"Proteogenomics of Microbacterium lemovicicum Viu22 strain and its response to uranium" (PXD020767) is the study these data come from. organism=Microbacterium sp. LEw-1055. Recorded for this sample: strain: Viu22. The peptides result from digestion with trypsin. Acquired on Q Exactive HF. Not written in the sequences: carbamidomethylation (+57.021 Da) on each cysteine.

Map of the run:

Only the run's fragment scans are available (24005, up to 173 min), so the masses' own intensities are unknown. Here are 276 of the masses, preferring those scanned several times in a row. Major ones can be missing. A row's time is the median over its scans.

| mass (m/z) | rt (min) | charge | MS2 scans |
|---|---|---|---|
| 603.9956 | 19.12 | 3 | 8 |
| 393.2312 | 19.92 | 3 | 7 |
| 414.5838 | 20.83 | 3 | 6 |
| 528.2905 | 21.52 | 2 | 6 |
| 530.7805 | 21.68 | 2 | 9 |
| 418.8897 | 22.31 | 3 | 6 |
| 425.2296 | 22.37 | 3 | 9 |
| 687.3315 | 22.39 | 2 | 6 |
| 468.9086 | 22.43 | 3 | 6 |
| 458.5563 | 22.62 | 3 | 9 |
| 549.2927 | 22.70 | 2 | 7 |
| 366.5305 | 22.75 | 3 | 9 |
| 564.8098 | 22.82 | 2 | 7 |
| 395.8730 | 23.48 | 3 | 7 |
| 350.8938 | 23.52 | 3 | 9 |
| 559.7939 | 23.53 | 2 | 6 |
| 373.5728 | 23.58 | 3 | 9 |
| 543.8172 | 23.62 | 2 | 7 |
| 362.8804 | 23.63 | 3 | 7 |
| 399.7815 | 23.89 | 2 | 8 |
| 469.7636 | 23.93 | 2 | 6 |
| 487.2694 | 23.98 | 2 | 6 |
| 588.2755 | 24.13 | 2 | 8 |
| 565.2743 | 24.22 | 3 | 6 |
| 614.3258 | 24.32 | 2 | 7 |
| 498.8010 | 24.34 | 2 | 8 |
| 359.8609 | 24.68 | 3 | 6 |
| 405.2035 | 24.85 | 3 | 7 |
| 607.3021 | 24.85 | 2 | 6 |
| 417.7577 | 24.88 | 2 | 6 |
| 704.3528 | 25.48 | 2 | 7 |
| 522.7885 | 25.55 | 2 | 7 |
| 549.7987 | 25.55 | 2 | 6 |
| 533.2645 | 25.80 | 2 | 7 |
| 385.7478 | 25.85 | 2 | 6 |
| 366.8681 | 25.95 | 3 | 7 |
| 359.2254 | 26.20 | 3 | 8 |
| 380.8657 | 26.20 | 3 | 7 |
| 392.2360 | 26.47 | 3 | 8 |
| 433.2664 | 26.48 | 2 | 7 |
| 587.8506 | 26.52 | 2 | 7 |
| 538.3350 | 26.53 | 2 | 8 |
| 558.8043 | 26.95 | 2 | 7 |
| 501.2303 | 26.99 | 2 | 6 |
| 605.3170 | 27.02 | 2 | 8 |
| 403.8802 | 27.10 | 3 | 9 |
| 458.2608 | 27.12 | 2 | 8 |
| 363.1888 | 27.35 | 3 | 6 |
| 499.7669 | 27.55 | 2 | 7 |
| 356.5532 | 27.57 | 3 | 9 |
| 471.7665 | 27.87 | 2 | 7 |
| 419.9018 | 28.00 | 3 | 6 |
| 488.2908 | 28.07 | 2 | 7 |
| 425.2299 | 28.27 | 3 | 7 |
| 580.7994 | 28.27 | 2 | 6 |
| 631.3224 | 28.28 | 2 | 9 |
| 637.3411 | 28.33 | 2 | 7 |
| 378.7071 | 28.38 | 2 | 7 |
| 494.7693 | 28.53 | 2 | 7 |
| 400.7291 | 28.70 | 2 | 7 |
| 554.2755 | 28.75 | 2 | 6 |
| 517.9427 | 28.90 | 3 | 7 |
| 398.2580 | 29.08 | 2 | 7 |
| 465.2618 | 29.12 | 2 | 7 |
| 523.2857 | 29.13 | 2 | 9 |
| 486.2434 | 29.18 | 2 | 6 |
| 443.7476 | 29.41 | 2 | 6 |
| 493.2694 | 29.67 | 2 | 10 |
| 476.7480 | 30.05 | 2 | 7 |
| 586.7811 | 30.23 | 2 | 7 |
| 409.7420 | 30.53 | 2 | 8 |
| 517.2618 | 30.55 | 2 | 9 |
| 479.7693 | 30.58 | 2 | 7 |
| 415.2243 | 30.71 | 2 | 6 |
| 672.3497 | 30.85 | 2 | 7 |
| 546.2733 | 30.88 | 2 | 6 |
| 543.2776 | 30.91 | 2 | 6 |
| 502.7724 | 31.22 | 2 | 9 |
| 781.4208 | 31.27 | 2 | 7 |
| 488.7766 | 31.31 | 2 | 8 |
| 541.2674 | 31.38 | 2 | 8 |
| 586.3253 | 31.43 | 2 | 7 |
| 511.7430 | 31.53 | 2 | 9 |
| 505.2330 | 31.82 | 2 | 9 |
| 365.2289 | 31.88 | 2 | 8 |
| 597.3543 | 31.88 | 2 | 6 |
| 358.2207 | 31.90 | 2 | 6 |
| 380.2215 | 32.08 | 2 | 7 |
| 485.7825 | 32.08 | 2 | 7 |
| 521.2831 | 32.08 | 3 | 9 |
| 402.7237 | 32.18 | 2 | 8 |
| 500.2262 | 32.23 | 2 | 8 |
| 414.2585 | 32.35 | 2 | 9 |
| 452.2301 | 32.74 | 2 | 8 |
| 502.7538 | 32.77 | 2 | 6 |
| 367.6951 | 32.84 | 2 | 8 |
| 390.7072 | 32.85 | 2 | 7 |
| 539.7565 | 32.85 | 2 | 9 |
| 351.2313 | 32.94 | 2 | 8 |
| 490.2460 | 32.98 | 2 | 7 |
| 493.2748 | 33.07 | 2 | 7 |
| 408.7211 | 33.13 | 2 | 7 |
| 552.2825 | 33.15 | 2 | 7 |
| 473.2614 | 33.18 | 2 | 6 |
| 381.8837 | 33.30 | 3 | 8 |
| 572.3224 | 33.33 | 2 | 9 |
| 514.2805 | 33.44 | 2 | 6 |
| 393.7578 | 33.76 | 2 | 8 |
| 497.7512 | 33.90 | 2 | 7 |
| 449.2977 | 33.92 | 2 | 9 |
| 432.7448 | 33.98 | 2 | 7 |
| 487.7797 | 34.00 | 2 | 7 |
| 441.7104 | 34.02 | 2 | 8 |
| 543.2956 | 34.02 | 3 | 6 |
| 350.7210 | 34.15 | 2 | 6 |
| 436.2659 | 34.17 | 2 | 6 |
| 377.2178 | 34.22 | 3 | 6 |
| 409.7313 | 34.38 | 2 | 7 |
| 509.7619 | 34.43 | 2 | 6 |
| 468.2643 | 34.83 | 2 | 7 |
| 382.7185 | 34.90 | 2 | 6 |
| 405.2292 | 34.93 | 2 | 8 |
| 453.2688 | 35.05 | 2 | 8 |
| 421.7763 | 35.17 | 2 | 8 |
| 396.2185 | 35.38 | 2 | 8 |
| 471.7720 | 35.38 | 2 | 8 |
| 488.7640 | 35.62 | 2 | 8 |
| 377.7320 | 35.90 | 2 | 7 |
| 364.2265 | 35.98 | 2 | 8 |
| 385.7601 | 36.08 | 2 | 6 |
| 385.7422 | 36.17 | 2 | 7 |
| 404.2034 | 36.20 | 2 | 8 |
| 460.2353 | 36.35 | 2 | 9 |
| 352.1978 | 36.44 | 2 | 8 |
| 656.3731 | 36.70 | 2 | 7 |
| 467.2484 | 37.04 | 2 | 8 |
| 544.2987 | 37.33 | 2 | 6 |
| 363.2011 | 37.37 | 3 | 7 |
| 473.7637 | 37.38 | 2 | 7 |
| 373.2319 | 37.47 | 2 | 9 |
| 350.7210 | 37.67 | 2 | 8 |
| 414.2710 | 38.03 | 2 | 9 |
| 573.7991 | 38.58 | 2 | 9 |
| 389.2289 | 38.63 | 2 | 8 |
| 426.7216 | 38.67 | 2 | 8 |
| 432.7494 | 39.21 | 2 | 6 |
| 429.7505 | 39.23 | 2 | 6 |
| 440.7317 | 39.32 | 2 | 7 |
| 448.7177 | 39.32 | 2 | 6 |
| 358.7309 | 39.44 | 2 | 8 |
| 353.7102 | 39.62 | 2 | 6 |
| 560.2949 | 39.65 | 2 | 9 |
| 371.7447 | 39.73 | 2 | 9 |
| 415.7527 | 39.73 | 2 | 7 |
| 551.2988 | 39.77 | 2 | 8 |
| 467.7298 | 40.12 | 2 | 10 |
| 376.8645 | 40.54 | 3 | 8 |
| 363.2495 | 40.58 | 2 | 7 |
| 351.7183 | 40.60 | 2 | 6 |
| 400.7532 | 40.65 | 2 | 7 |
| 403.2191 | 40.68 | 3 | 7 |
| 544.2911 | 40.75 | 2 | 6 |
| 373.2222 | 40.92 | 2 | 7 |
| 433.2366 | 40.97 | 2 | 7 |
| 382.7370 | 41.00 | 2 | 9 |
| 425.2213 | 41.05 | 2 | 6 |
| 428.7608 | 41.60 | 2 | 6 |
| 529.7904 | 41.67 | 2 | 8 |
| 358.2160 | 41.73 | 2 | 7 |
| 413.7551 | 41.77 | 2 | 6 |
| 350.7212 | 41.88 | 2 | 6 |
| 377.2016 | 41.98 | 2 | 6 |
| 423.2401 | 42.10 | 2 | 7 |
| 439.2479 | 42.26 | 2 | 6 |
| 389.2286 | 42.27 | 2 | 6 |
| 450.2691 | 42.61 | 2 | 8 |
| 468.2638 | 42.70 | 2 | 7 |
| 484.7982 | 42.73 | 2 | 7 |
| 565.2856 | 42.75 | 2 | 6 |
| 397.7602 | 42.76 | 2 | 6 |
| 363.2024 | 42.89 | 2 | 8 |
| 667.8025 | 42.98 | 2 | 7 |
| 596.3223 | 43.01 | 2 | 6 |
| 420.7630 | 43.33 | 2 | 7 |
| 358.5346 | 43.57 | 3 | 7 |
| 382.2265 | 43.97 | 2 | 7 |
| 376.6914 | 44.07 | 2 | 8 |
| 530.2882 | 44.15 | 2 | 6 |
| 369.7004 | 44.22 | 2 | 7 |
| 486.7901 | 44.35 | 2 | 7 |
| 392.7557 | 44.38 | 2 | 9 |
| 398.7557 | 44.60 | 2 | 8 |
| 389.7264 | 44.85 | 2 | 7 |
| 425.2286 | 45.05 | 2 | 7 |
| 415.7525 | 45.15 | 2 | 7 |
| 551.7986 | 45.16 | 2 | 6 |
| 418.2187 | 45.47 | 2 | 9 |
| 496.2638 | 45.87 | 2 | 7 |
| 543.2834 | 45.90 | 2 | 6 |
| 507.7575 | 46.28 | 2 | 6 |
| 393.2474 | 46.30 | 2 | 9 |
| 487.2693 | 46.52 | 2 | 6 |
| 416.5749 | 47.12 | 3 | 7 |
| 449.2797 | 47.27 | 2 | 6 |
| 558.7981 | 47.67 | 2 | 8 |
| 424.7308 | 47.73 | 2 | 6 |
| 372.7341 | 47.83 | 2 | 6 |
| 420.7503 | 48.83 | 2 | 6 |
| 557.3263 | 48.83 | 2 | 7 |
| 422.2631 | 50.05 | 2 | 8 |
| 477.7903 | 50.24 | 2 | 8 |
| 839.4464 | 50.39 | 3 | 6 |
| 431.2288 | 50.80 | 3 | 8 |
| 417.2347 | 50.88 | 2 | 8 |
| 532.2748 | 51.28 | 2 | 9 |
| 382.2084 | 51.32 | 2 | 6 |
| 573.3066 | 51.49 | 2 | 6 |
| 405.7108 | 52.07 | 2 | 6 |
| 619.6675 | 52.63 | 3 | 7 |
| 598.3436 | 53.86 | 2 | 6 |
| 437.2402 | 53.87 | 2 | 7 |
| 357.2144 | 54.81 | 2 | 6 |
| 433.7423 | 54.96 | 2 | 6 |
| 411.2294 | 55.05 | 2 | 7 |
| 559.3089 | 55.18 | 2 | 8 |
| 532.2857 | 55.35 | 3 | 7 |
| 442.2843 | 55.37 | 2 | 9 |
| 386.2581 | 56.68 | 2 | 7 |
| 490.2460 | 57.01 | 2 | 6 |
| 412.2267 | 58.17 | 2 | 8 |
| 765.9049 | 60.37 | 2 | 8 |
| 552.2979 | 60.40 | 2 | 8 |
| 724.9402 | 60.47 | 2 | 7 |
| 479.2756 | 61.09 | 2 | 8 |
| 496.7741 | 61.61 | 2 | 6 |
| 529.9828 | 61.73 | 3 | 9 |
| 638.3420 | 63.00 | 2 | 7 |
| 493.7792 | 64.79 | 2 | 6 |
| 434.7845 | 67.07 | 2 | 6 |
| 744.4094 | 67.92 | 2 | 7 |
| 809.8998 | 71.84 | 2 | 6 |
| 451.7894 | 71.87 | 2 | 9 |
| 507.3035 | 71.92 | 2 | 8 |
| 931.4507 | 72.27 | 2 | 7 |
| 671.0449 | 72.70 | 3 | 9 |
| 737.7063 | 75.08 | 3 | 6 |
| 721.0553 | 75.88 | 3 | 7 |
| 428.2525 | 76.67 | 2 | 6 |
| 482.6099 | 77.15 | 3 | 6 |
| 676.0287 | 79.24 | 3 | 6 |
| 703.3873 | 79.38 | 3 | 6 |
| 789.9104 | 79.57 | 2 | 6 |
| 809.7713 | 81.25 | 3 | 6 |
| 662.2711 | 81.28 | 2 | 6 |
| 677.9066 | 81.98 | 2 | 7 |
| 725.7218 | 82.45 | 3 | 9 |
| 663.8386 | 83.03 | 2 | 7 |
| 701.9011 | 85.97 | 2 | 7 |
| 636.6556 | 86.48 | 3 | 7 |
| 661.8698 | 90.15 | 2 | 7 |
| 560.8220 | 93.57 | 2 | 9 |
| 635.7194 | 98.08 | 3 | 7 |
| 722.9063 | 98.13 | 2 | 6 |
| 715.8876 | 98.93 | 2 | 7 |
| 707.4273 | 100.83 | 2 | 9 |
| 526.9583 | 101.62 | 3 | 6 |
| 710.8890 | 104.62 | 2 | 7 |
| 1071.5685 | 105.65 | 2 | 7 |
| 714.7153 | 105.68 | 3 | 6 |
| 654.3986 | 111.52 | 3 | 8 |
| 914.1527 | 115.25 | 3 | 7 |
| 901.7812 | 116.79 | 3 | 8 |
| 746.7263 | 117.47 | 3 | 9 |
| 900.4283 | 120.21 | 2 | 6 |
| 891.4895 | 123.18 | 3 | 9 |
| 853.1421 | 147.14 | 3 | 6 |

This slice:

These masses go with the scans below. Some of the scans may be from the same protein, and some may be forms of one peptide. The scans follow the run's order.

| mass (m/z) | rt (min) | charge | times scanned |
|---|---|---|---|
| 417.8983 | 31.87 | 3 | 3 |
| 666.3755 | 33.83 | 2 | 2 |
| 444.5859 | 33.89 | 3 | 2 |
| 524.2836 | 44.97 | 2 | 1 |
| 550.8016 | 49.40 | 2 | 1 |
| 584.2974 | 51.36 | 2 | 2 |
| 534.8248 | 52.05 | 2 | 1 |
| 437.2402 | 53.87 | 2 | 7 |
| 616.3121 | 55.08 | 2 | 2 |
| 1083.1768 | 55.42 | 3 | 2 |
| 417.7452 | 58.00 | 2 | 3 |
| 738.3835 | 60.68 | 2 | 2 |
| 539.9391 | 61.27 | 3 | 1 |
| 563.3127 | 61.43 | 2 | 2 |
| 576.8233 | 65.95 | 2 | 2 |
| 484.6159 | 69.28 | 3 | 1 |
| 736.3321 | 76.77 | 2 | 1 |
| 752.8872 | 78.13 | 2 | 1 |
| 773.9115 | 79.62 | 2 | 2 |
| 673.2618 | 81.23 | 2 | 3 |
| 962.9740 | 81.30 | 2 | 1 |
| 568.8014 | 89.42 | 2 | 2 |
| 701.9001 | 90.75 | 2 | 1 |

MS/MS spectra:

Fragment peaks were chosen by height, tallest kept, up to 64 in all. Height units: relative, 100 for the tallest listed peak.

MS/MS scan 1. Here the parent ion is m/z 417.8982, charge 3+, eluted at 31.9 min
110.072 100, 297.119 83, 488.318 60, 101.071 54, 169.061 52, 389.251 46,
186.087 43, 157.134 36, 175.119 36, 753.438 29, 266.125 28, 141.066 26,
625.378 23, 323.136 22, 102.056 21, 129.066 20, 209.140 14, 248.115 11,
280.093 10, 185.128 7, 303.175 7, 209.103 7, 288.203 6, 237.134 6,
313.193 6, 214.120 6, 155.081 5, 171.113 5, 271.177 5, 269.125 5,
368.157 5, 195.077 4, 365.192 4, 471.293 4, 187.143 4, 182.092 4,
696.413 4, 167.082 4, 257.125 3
Best candidate: EGQAIGAHVTLR (confidence 99%)
Explained peaks:
175.119  y1 +R
288.203  y2 +L
389.251  y3 +T
488.318  y4 +V
625.378  y5 +H
313.193  y5²⁺
696.413  y6 +A
753.438  y7 +G
271.177  y2-NH3
471.293  y4-NH3
169.061  b2-H2O
297.119  b3-H2O
368.157  b4-H2O
102.056  a1
129.066  int(GA)
157.134  int(AI-CO)
171.113  int(IG)
185.128  int(AI)
186.087  int(GQ)
209.103  int(AH)
209.140  int(HV-CO)
237.134  int(HV)
257.125  int(GQA)
266.125  int(GAH)
365.192  int(GAHV)
101.071  imm(Q)
110.072  imm(H)

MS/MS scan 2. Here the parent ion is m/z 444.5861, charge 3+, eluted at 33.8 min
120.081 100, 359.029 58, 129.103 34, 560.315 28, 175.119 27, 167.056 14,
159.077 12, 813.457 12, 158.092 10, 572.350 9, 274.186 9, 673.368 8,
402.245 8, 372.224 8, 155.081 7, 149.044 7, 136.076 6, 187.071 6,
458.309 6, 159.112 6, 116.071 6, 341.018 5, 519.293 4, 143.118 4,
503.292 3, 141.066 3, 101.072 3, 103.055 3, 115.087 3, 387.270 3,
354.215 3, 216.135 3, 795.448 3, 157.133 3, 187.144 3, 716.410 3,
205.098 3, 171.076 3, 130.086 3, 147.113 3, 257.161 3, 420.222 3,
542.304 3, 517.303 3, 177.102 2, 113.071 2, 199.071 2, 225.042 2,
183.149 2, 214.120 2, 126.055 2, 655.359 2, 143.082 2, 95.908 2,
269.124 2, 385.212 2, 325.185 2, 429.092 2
Best candidate: FGSKVPGVGTQVR (confidence 99%)
Explained peaks:
175.119  y1 +R
274.186  y2 +V
402.245  y3 +Q
503.292  y4 +T
560.315  y5 +G
716.410  y7 +GV
813.457  y8 +P
205.098  b2 +FG
420.222  b4 +SK
519.293  b5 +V
673.368  b7 +PG
158.092  y1-NH3
257.161  y2-NH3
542.304  y5-H2O
795.448  y8-H2O
655.359  b7-H2O
177.102  a2
141.066  int(GT-H2O)
155.081  int(PG)
159.077  int(GT)
214.120  int(GVG)
216.135  int(SK)
372.224  int(GSKV)
101.072  imm(Q)
120.081  imm(F)

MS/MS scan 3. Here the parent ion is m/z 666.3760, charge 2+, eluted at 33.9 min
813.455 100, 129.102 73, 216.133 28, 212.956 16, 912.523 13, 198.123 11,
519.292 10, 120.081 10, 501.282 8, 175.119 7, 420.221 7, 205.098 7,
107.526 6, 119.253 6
The same neutral mass as scan 2, at another charge and at about the same time. The peaks in common include that scan's b2, b4, b5, y1 and y8.
Best candidate: FGSKVPGVGTQVR (confidence 90%)
Explained peaks:
175.119  y1 +R
813.455  y8
912.523  y9 +V
205.098  b2 +FG
420.221  b4 +SK
519.292  b5 +V
501.282  b5-H2O
198.123  int(SK-H2O)
216.133  int(SK)
120.081  imm(F)

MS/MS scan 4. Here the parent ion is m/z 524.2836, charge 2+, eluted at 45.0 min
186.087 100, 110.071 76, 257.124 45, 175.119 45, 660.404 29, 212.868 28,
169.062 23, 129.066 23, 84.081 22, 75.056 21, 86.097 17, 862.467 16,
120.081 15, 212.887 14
Best candidate: GQAMATSLIR (confidence 90%)
Explained peaks:
175.119  y1 +R
660.404  y6
186.087  b2 +GQ
257.124  b3 +A
169.062  b2-NH3
86.097  imm(L/I)

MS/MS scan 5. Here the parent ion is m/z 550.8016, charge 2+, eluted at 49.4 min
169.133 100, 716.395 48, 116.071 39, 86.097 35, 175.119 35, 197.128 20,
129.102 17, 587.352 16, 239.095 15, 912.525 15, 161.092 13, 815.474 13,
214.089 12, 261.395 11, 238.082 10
Best candidate: STPVEAVIER (confidence 99%)
Explained peaks:
175.119  y1 +R
587.352  y5
716.395  y6 +E
161.092  a2
169.133  int(PV-CO)
197.128  int(PV)
86.097  imm(L/I)

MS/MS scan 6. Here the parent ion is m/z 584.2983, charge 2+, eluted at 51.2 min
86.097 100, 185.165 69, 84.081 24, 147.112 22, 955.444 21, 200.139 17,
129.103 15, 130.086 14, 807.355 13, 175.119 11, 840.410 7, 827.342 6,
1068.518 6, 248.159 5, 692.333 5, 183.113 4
Best candidate: VIDGAVDDLTK with a sodium ion in place of a proton (+21.982 Da); the site is not settled (confidence 90%)
Explained peaks:
147.112  y1 +K
248.159  y2 +T
840.410  y8
955.444  y9 +D
1068.518  y10 +I
692.333  b7
807.355  b8 +D
129.103  y1-H2O
130.086  y1-NH3
185.165  a2
84.081  imm(K-NH3)
86.097  imm(L/I)

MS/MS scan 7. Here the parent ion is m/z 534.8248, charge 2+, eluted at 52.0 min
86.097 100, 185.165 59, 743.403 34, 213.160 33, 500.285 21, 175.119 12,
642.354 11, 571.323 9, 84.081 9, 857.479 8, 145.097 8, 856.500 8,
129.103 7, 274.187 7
Best candidate: VLLTAAPEVR (confidence 99%)
Explained peaks:
175.119  y1 +R
274.187  y2 +V
500.285  y4 +PE
571.323  y5 +A
642.354  y6 +A
743.403  y7 +T
856.500  y8 +L
213.160  b2 +VL
185.165  a2
86.097  imm(L/I)

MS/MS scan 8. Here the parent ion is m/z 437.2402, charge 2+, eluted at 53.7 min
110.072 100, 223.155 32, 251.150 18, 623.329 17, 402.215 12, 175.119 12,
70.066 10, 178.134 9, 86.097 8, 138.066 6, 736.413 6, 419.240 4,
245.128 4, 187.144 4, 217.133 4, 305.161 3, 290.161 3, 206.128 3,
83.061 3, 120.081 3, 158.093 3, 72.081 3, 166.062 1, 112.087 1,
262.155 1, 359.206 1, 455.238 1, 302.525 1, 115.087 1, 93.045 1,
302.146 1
Best candidate: HLGFPFR (confidence 99%)
Explained peaks:
175.119  y1 +R
419.240  y3 +PF
623.329  y5 +GF
736.413  y6 +L
251.150  b2 +HL
455.238  b4 +GF
158.093  y1-NH3
305.161  y2-NH3
402.215  y3-NH3
290.161  b3-H2O
223.155  a2
217.133  int(FP-CO)
245.128  int(FP)
70.066  imm(P)
86.097  imm(L/I)
110.072  imm(H)
112.087  imm(R-NH3)
120.081  imm(F)

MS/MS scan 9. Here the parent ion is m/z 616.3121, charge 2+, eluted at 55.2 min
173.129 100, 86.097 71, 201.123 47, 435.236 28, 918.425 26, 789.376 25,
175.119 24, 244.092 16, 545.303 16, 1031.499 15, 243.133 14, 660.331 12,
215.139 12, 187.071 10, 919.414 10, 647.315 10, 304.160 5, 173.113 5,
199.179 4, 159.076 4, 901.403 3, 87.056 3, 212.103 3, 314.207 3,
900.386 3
Best candidate: SLLEEDQLER (confidence 99%)
Explained peaks:
175.119  y1 +R
304.160  y2 +E
545.303  y4 +QL
660.331  y5 +D
789.376  y6 +E
1031.499  y8 +LE
201.123  b2 +SL
314.207  b3 +L
173.129  a2
215.139  int(LE-CO)
243.133  int(LE)
244.092  int(DQ)
86.097  imm(L/I)

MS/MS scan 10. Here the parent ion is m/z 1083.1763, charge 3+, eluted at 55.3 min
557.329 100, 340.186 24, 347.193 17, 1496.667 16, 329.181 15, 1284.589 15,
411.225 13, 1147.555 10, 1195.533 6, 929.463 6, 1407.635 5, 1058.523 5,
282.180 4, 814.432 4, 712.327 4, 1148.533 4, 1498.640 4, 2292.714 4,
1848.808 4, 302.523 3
Best candidate: VSLDENADFRHPDHAELEDKDAADPLEAK (confidence 90%)
Explained peaks:
347.193  y3 +EAK
557.329  y5 +PL
814.432  y8 +AAD
929.463  y9 +D
1147.555  b10
1284.589  b11 +H
1496.667  b13 +PD
329.181  y3-H2O
282.180  b3-H2O
712.327  b7-NH3
340.186  int(PLE)
411.225  int(PLEA)

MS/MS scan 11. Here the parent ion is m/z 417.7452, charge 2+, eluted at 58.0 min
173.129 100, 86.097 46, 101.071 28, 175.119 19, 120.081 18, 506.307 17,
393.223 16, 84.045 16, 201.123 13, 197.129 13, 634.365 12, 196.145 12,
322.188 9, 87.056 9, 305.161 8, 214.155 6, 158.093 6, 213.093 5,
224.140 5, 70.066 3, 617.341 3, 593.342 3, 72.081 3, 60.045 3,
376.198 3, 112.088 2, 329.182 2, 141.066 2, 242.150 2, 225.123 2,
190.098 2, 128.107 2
Best candidate: SLQLAFR (confidence 99%)
Explained peaks:
175.119  y1 +R
322.188  y2 +F
393.223  y3 +A
506.307  y4 +L
634.365  y5 +Q
201.123  b2 +SL
329.182  b3 +Q
158.093  y1-NH3
305.161  y2-NH3
376.198  y3-NH3
617.341  y5-NH3
60.045  a1
173.129  a2
214.155  int(LQ-CO)
242.150  int(LQ)
84.045  imm(Q-NH3)
86.097  imm(L/I)
101.071  imm(Q)
112.088  imm(R-NH3)
120.081  imm(F)

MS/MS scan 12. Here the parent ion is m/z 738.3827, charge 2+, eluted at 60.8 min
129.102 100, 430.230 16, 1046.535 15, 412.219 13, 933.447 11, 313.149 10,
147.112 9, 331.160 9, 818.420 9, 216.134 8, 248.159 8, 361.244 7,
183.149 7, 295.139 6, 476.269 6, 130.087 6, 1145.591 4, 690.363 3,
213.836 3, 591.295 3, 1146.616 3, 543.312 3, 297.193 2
Best candidate: DSKVIDGAVDDLTK (confidence 99%)
Explained peaks:
147.112  y1 +K
248.159  y2 +T
361.244  y3 +L
476.269  y4 +D
591.295  y5 +D
690.363  y6 +V
818.420  y8 +GA
933.447  y9 +D
1046.535  y10 +I
1145.591  y11 +V
331.160  b3 +DSK
430.230  b4 +V
543.312  b5 +I
129.102  y1-H2O
130.087  y1-NH3
313.149  b3-H2O
412.219  b4-H2O
216.134  int(SK)

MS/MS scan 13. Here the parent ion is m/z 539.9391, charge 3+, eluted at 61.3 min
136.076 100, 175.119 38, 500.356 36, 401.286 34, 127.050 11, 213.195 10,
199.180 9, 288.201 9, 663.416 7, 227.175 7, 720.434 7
Best candidate: GDYRYNEGYVLLR (confidence 99%)
Explained peaks:
175.119  y1 +R
288.201  y2 +L
401.286  y3 +L
500.356  y4 +V
663.416  y5 +Y
720.434  y6 +G
199.180  int(LL-CO)
227.175  int(LL)
136.076  imm(Y)

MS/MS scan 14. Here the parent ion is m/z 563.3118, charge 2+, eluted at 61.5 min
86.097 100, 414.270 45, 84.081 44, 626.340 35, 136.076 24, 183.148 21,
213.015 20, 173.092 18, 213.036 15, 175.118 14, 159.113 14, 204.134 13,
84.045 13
Best candidate: EASVIPDPIGK (confidence 90%)
Explained peaks:
204.134  y2 +GK
414.270  y4 +PI
626.340  y6 +PD
173.092  a2
84.045  imm(E-H2O)
84.081  imm(K-NH3)
86.097  imm(L/I)

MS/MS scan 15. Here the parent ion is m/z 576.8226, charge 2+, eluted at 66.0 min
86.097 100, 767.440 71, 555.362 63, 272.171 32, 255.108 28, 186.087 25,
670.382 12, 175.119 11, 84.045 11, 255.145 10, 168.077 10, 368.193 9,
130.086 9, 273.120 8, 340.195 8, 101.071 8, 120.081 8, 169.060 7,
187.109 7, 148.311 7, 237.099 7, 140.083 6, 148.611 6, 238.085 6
Best candidate: QGSLPDGLIPR (confidence 99%)
Explained peaks:
175.119  y1 +R
272.171  y2 +P
555.362  y5 +GLI
670.382  y6 +D
767.440  y7 +P
186.087  b2 +QG
273.120  b3 +S
255.145  y2-NH3
168.077  b2-H2O
169.060  b2-NH3
255.108  b3-H2O
368.193  b4-H2O
101.071  a1
84.045  imm(Q-NH3)
86.097  imm(L/I)

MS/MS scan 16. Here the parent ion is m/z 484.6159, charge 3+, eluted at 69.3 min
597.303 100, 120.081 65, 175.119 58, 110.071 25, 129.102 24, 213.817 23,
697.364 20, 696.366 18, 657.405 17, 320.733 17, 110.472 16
Best candidate: LDRPDVVQLLQR (confidence 90%)
Explained peaks:
175.119  y1 +R
657.405  y5
597.303  b5
696.366  b6 +V

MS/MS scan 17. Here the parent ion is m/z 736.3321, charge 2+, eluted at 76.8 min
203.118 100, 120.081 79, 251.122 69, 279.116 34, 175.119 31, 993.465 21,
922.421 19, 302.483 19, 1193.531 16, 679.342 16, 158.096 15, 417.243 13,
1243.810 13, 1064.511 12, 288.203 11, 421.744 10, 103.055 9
Best candidate: FMEAAGADFDELR (confidence 99%)
Explained peaks:
175.119  y1 +R
288.203  y2 +L
417.243  y3 +E
679.342  y5 +FD
922.421  y8 +GAD
993.465  y9 +A
1064.511  y10 +A
1193.531  y11 +E
279.116  b2 +FM
251.122  a2
120.081  imm(F)

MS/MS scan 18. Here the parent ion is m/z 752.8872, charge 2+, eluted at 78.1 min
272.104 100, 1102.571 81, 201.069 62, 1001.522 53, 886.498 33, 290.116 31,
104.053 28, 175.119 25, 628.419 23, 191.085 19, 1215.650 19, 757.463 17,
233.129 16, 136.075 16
Best candidate: MSALTDEELVQLR (confidence 99%)
Explained peaks:
175.119  y1 +R
628.419  y5
757.463  y6 +E
886.498  y7 +E
1001.522  y8 +D
1102.571  y9 +T
1215.650  y10 +L
290.116  b3 +MSA
201.069  b2-H2O
272.104  b3-H2O
191.085  a2
104.053  imm(M)

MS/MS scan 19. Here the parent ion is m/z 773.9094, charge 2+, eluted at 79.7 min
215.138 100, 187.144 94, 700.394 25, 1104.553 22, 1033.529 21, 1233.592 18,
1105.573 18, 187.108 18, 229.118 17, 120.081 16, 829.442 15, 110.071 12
Best candidate: TLVEAGFEPTLVRD (confidence 90%)
Explained peaks:
700.394  y6
829.442  y7 +E
1033.529  y9 +GF
1104.553  y10 +A
1233.592  y11 +E
215.138  b2 +TL
187.144  a2
229.118  int(VE)
120.081  imm(F)

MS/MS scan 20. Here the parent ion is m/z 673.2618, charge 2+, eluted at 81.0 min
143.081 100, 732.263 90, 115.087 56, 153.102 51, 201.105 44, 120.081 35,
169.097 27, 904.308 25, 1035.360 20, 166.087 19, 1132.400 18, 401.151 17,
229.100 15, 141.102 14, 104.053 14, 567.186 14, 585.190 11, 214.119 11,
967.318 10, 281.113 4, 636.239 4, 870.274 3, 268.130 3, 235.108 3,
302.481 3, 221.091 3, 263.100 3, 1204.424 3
Best candidate: unidentified

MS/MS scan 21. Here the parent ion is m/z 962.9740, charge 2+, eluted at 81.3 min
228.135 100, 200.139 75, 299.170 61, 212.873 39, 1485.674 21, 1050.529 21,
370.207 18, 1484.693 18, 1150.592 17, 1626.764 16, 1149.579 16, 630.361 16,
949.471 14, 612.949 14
Best candidate: NLAAAGYDVTGFDVSPTAR (confidence 90%)
Explained peaks:
630.361  y6
949.471  y9 +GFD
1050.529  y10 +T
1149.579  y11 +V
1484.693  y14 +GYD
1626.764  y16 +AA
228.135  b2 +NL
299.170  b3 +A
370.207  b4 +A
200.139  a2
1150.592  y11 isotope

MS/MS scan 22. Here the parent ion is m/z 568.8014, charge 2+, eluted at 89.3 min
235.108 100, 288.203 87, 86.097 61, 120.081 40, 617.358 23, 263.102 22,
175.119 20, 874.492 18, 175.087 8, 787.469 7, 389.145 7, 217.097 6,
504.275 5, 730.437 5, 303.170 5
Best candidate: DFSGIITDIR (confidence 99%)
Explained peaks:
175.119  y1 +R
288.203  y2 +I
504.275  y4 +TD
617.358  y5 +I
730.437  y6 +I
787.469  y7 +G
874.492  y8 +S
263.102  b2 +DF
389.145  b4-H2O
235.108  a2
86.097  imm(L/I)
120.081  imm(F)

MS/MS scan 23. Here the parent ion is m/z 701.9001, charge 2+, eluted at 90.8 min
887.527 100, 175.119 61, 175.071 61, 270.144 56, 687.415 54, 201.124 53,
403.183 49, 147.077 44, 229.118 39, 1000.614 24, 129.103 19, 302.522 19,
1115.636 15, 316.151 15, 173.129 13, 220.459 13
Best candidate: SSLDISLAQTVLR (confidence 99%)
Explained peaks:
175.119  y1 +R
687.415  y6
887.527  y8 +SL
1000.614  y9 +I
1115.636  y10 +D
175.071  b2 +SS
403.183  b4 +LD
270.144  b3-H2O
147.077  a2
173.129  int(SL-CO)
201.124  int(SL)
229.118  int(LD)
316.151  int(SLD)

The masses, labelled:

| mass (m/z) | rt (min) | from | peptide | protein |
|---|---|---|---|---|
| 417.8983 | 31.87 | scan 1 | EGQAIGAHVTLR | rplE |
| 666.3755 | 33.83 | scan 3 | FGSKVPGVGTQVR | - |
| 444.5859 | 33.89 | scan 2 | FGSKVPGVGTQVR | - |
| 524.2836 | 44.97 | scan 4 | GQAMATSLIR | - |
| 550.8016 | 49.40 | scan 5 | STPVEAVIER | - |
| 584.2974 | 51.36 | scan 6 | VIDGAVDDLTK with a sodium ion in place of a proton (+21.982 Da) (unlocalised) | a variant or close relative of rplE |
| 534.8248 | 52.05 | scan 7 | VLLTAAPEVR | - |
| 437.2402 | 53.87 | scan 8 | HLGFPFR | rplE |
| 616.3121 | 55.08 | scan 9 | SLLEEDQLER | - |
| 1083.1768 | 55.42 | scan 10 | VSLDENADFRHPDHAELEDKDAADPLEAK | - |
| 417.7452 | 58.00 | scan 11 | SLQLAFR | DUF1844 domain-containing protein (A0A2T7WXF6) |
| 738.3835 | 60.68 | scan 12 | DSKVIDGAVDDLTK | a variant or close relative of rplE |
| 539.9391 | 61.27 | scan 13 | GDYRYNEGYVLLR | - |
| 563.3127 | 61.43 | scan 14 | EASVIPDPIGK | DUF1844 domain-containing protein (A0A2T7WXF6) |
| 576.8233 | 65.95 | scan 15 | QGSLPDGLIPR | - |
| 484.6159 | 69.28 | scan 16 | LDRPDVVQLLQR | - |
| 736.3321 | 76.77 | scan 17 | FMEAAGADFDELR | - |
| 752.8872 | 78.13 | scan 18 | MSALTDEELVQLR | - |
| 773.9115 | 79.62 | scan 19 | TLVEAGFEPTLVRD | - |
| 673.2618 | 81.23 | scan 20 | unknown | - |
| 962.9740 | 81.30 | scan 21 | NLAAAGYDVTGFDVSPTAR | - |
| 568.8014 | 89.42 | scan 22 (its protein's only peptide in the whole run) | DFSGIITDIR | mmsB (rests on one peptide) |
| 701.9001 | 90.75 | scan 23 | SSLDISLAQTVLR | - |

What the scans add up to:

- Scans 1, 6, 8 and 12: 4 peptides of 50S ribosomal protein L5 (rplE, A0ACD4B3S2, Microbacterium maritypicum) or of its close relatives.
- Scans 11 and 14: 2 peptides of DUF1844 domain-containing protein (DC432_01690, A0A2T7WXF6, Microbacterium testaceum). These scans cover residues 110-127 of its 138 residues.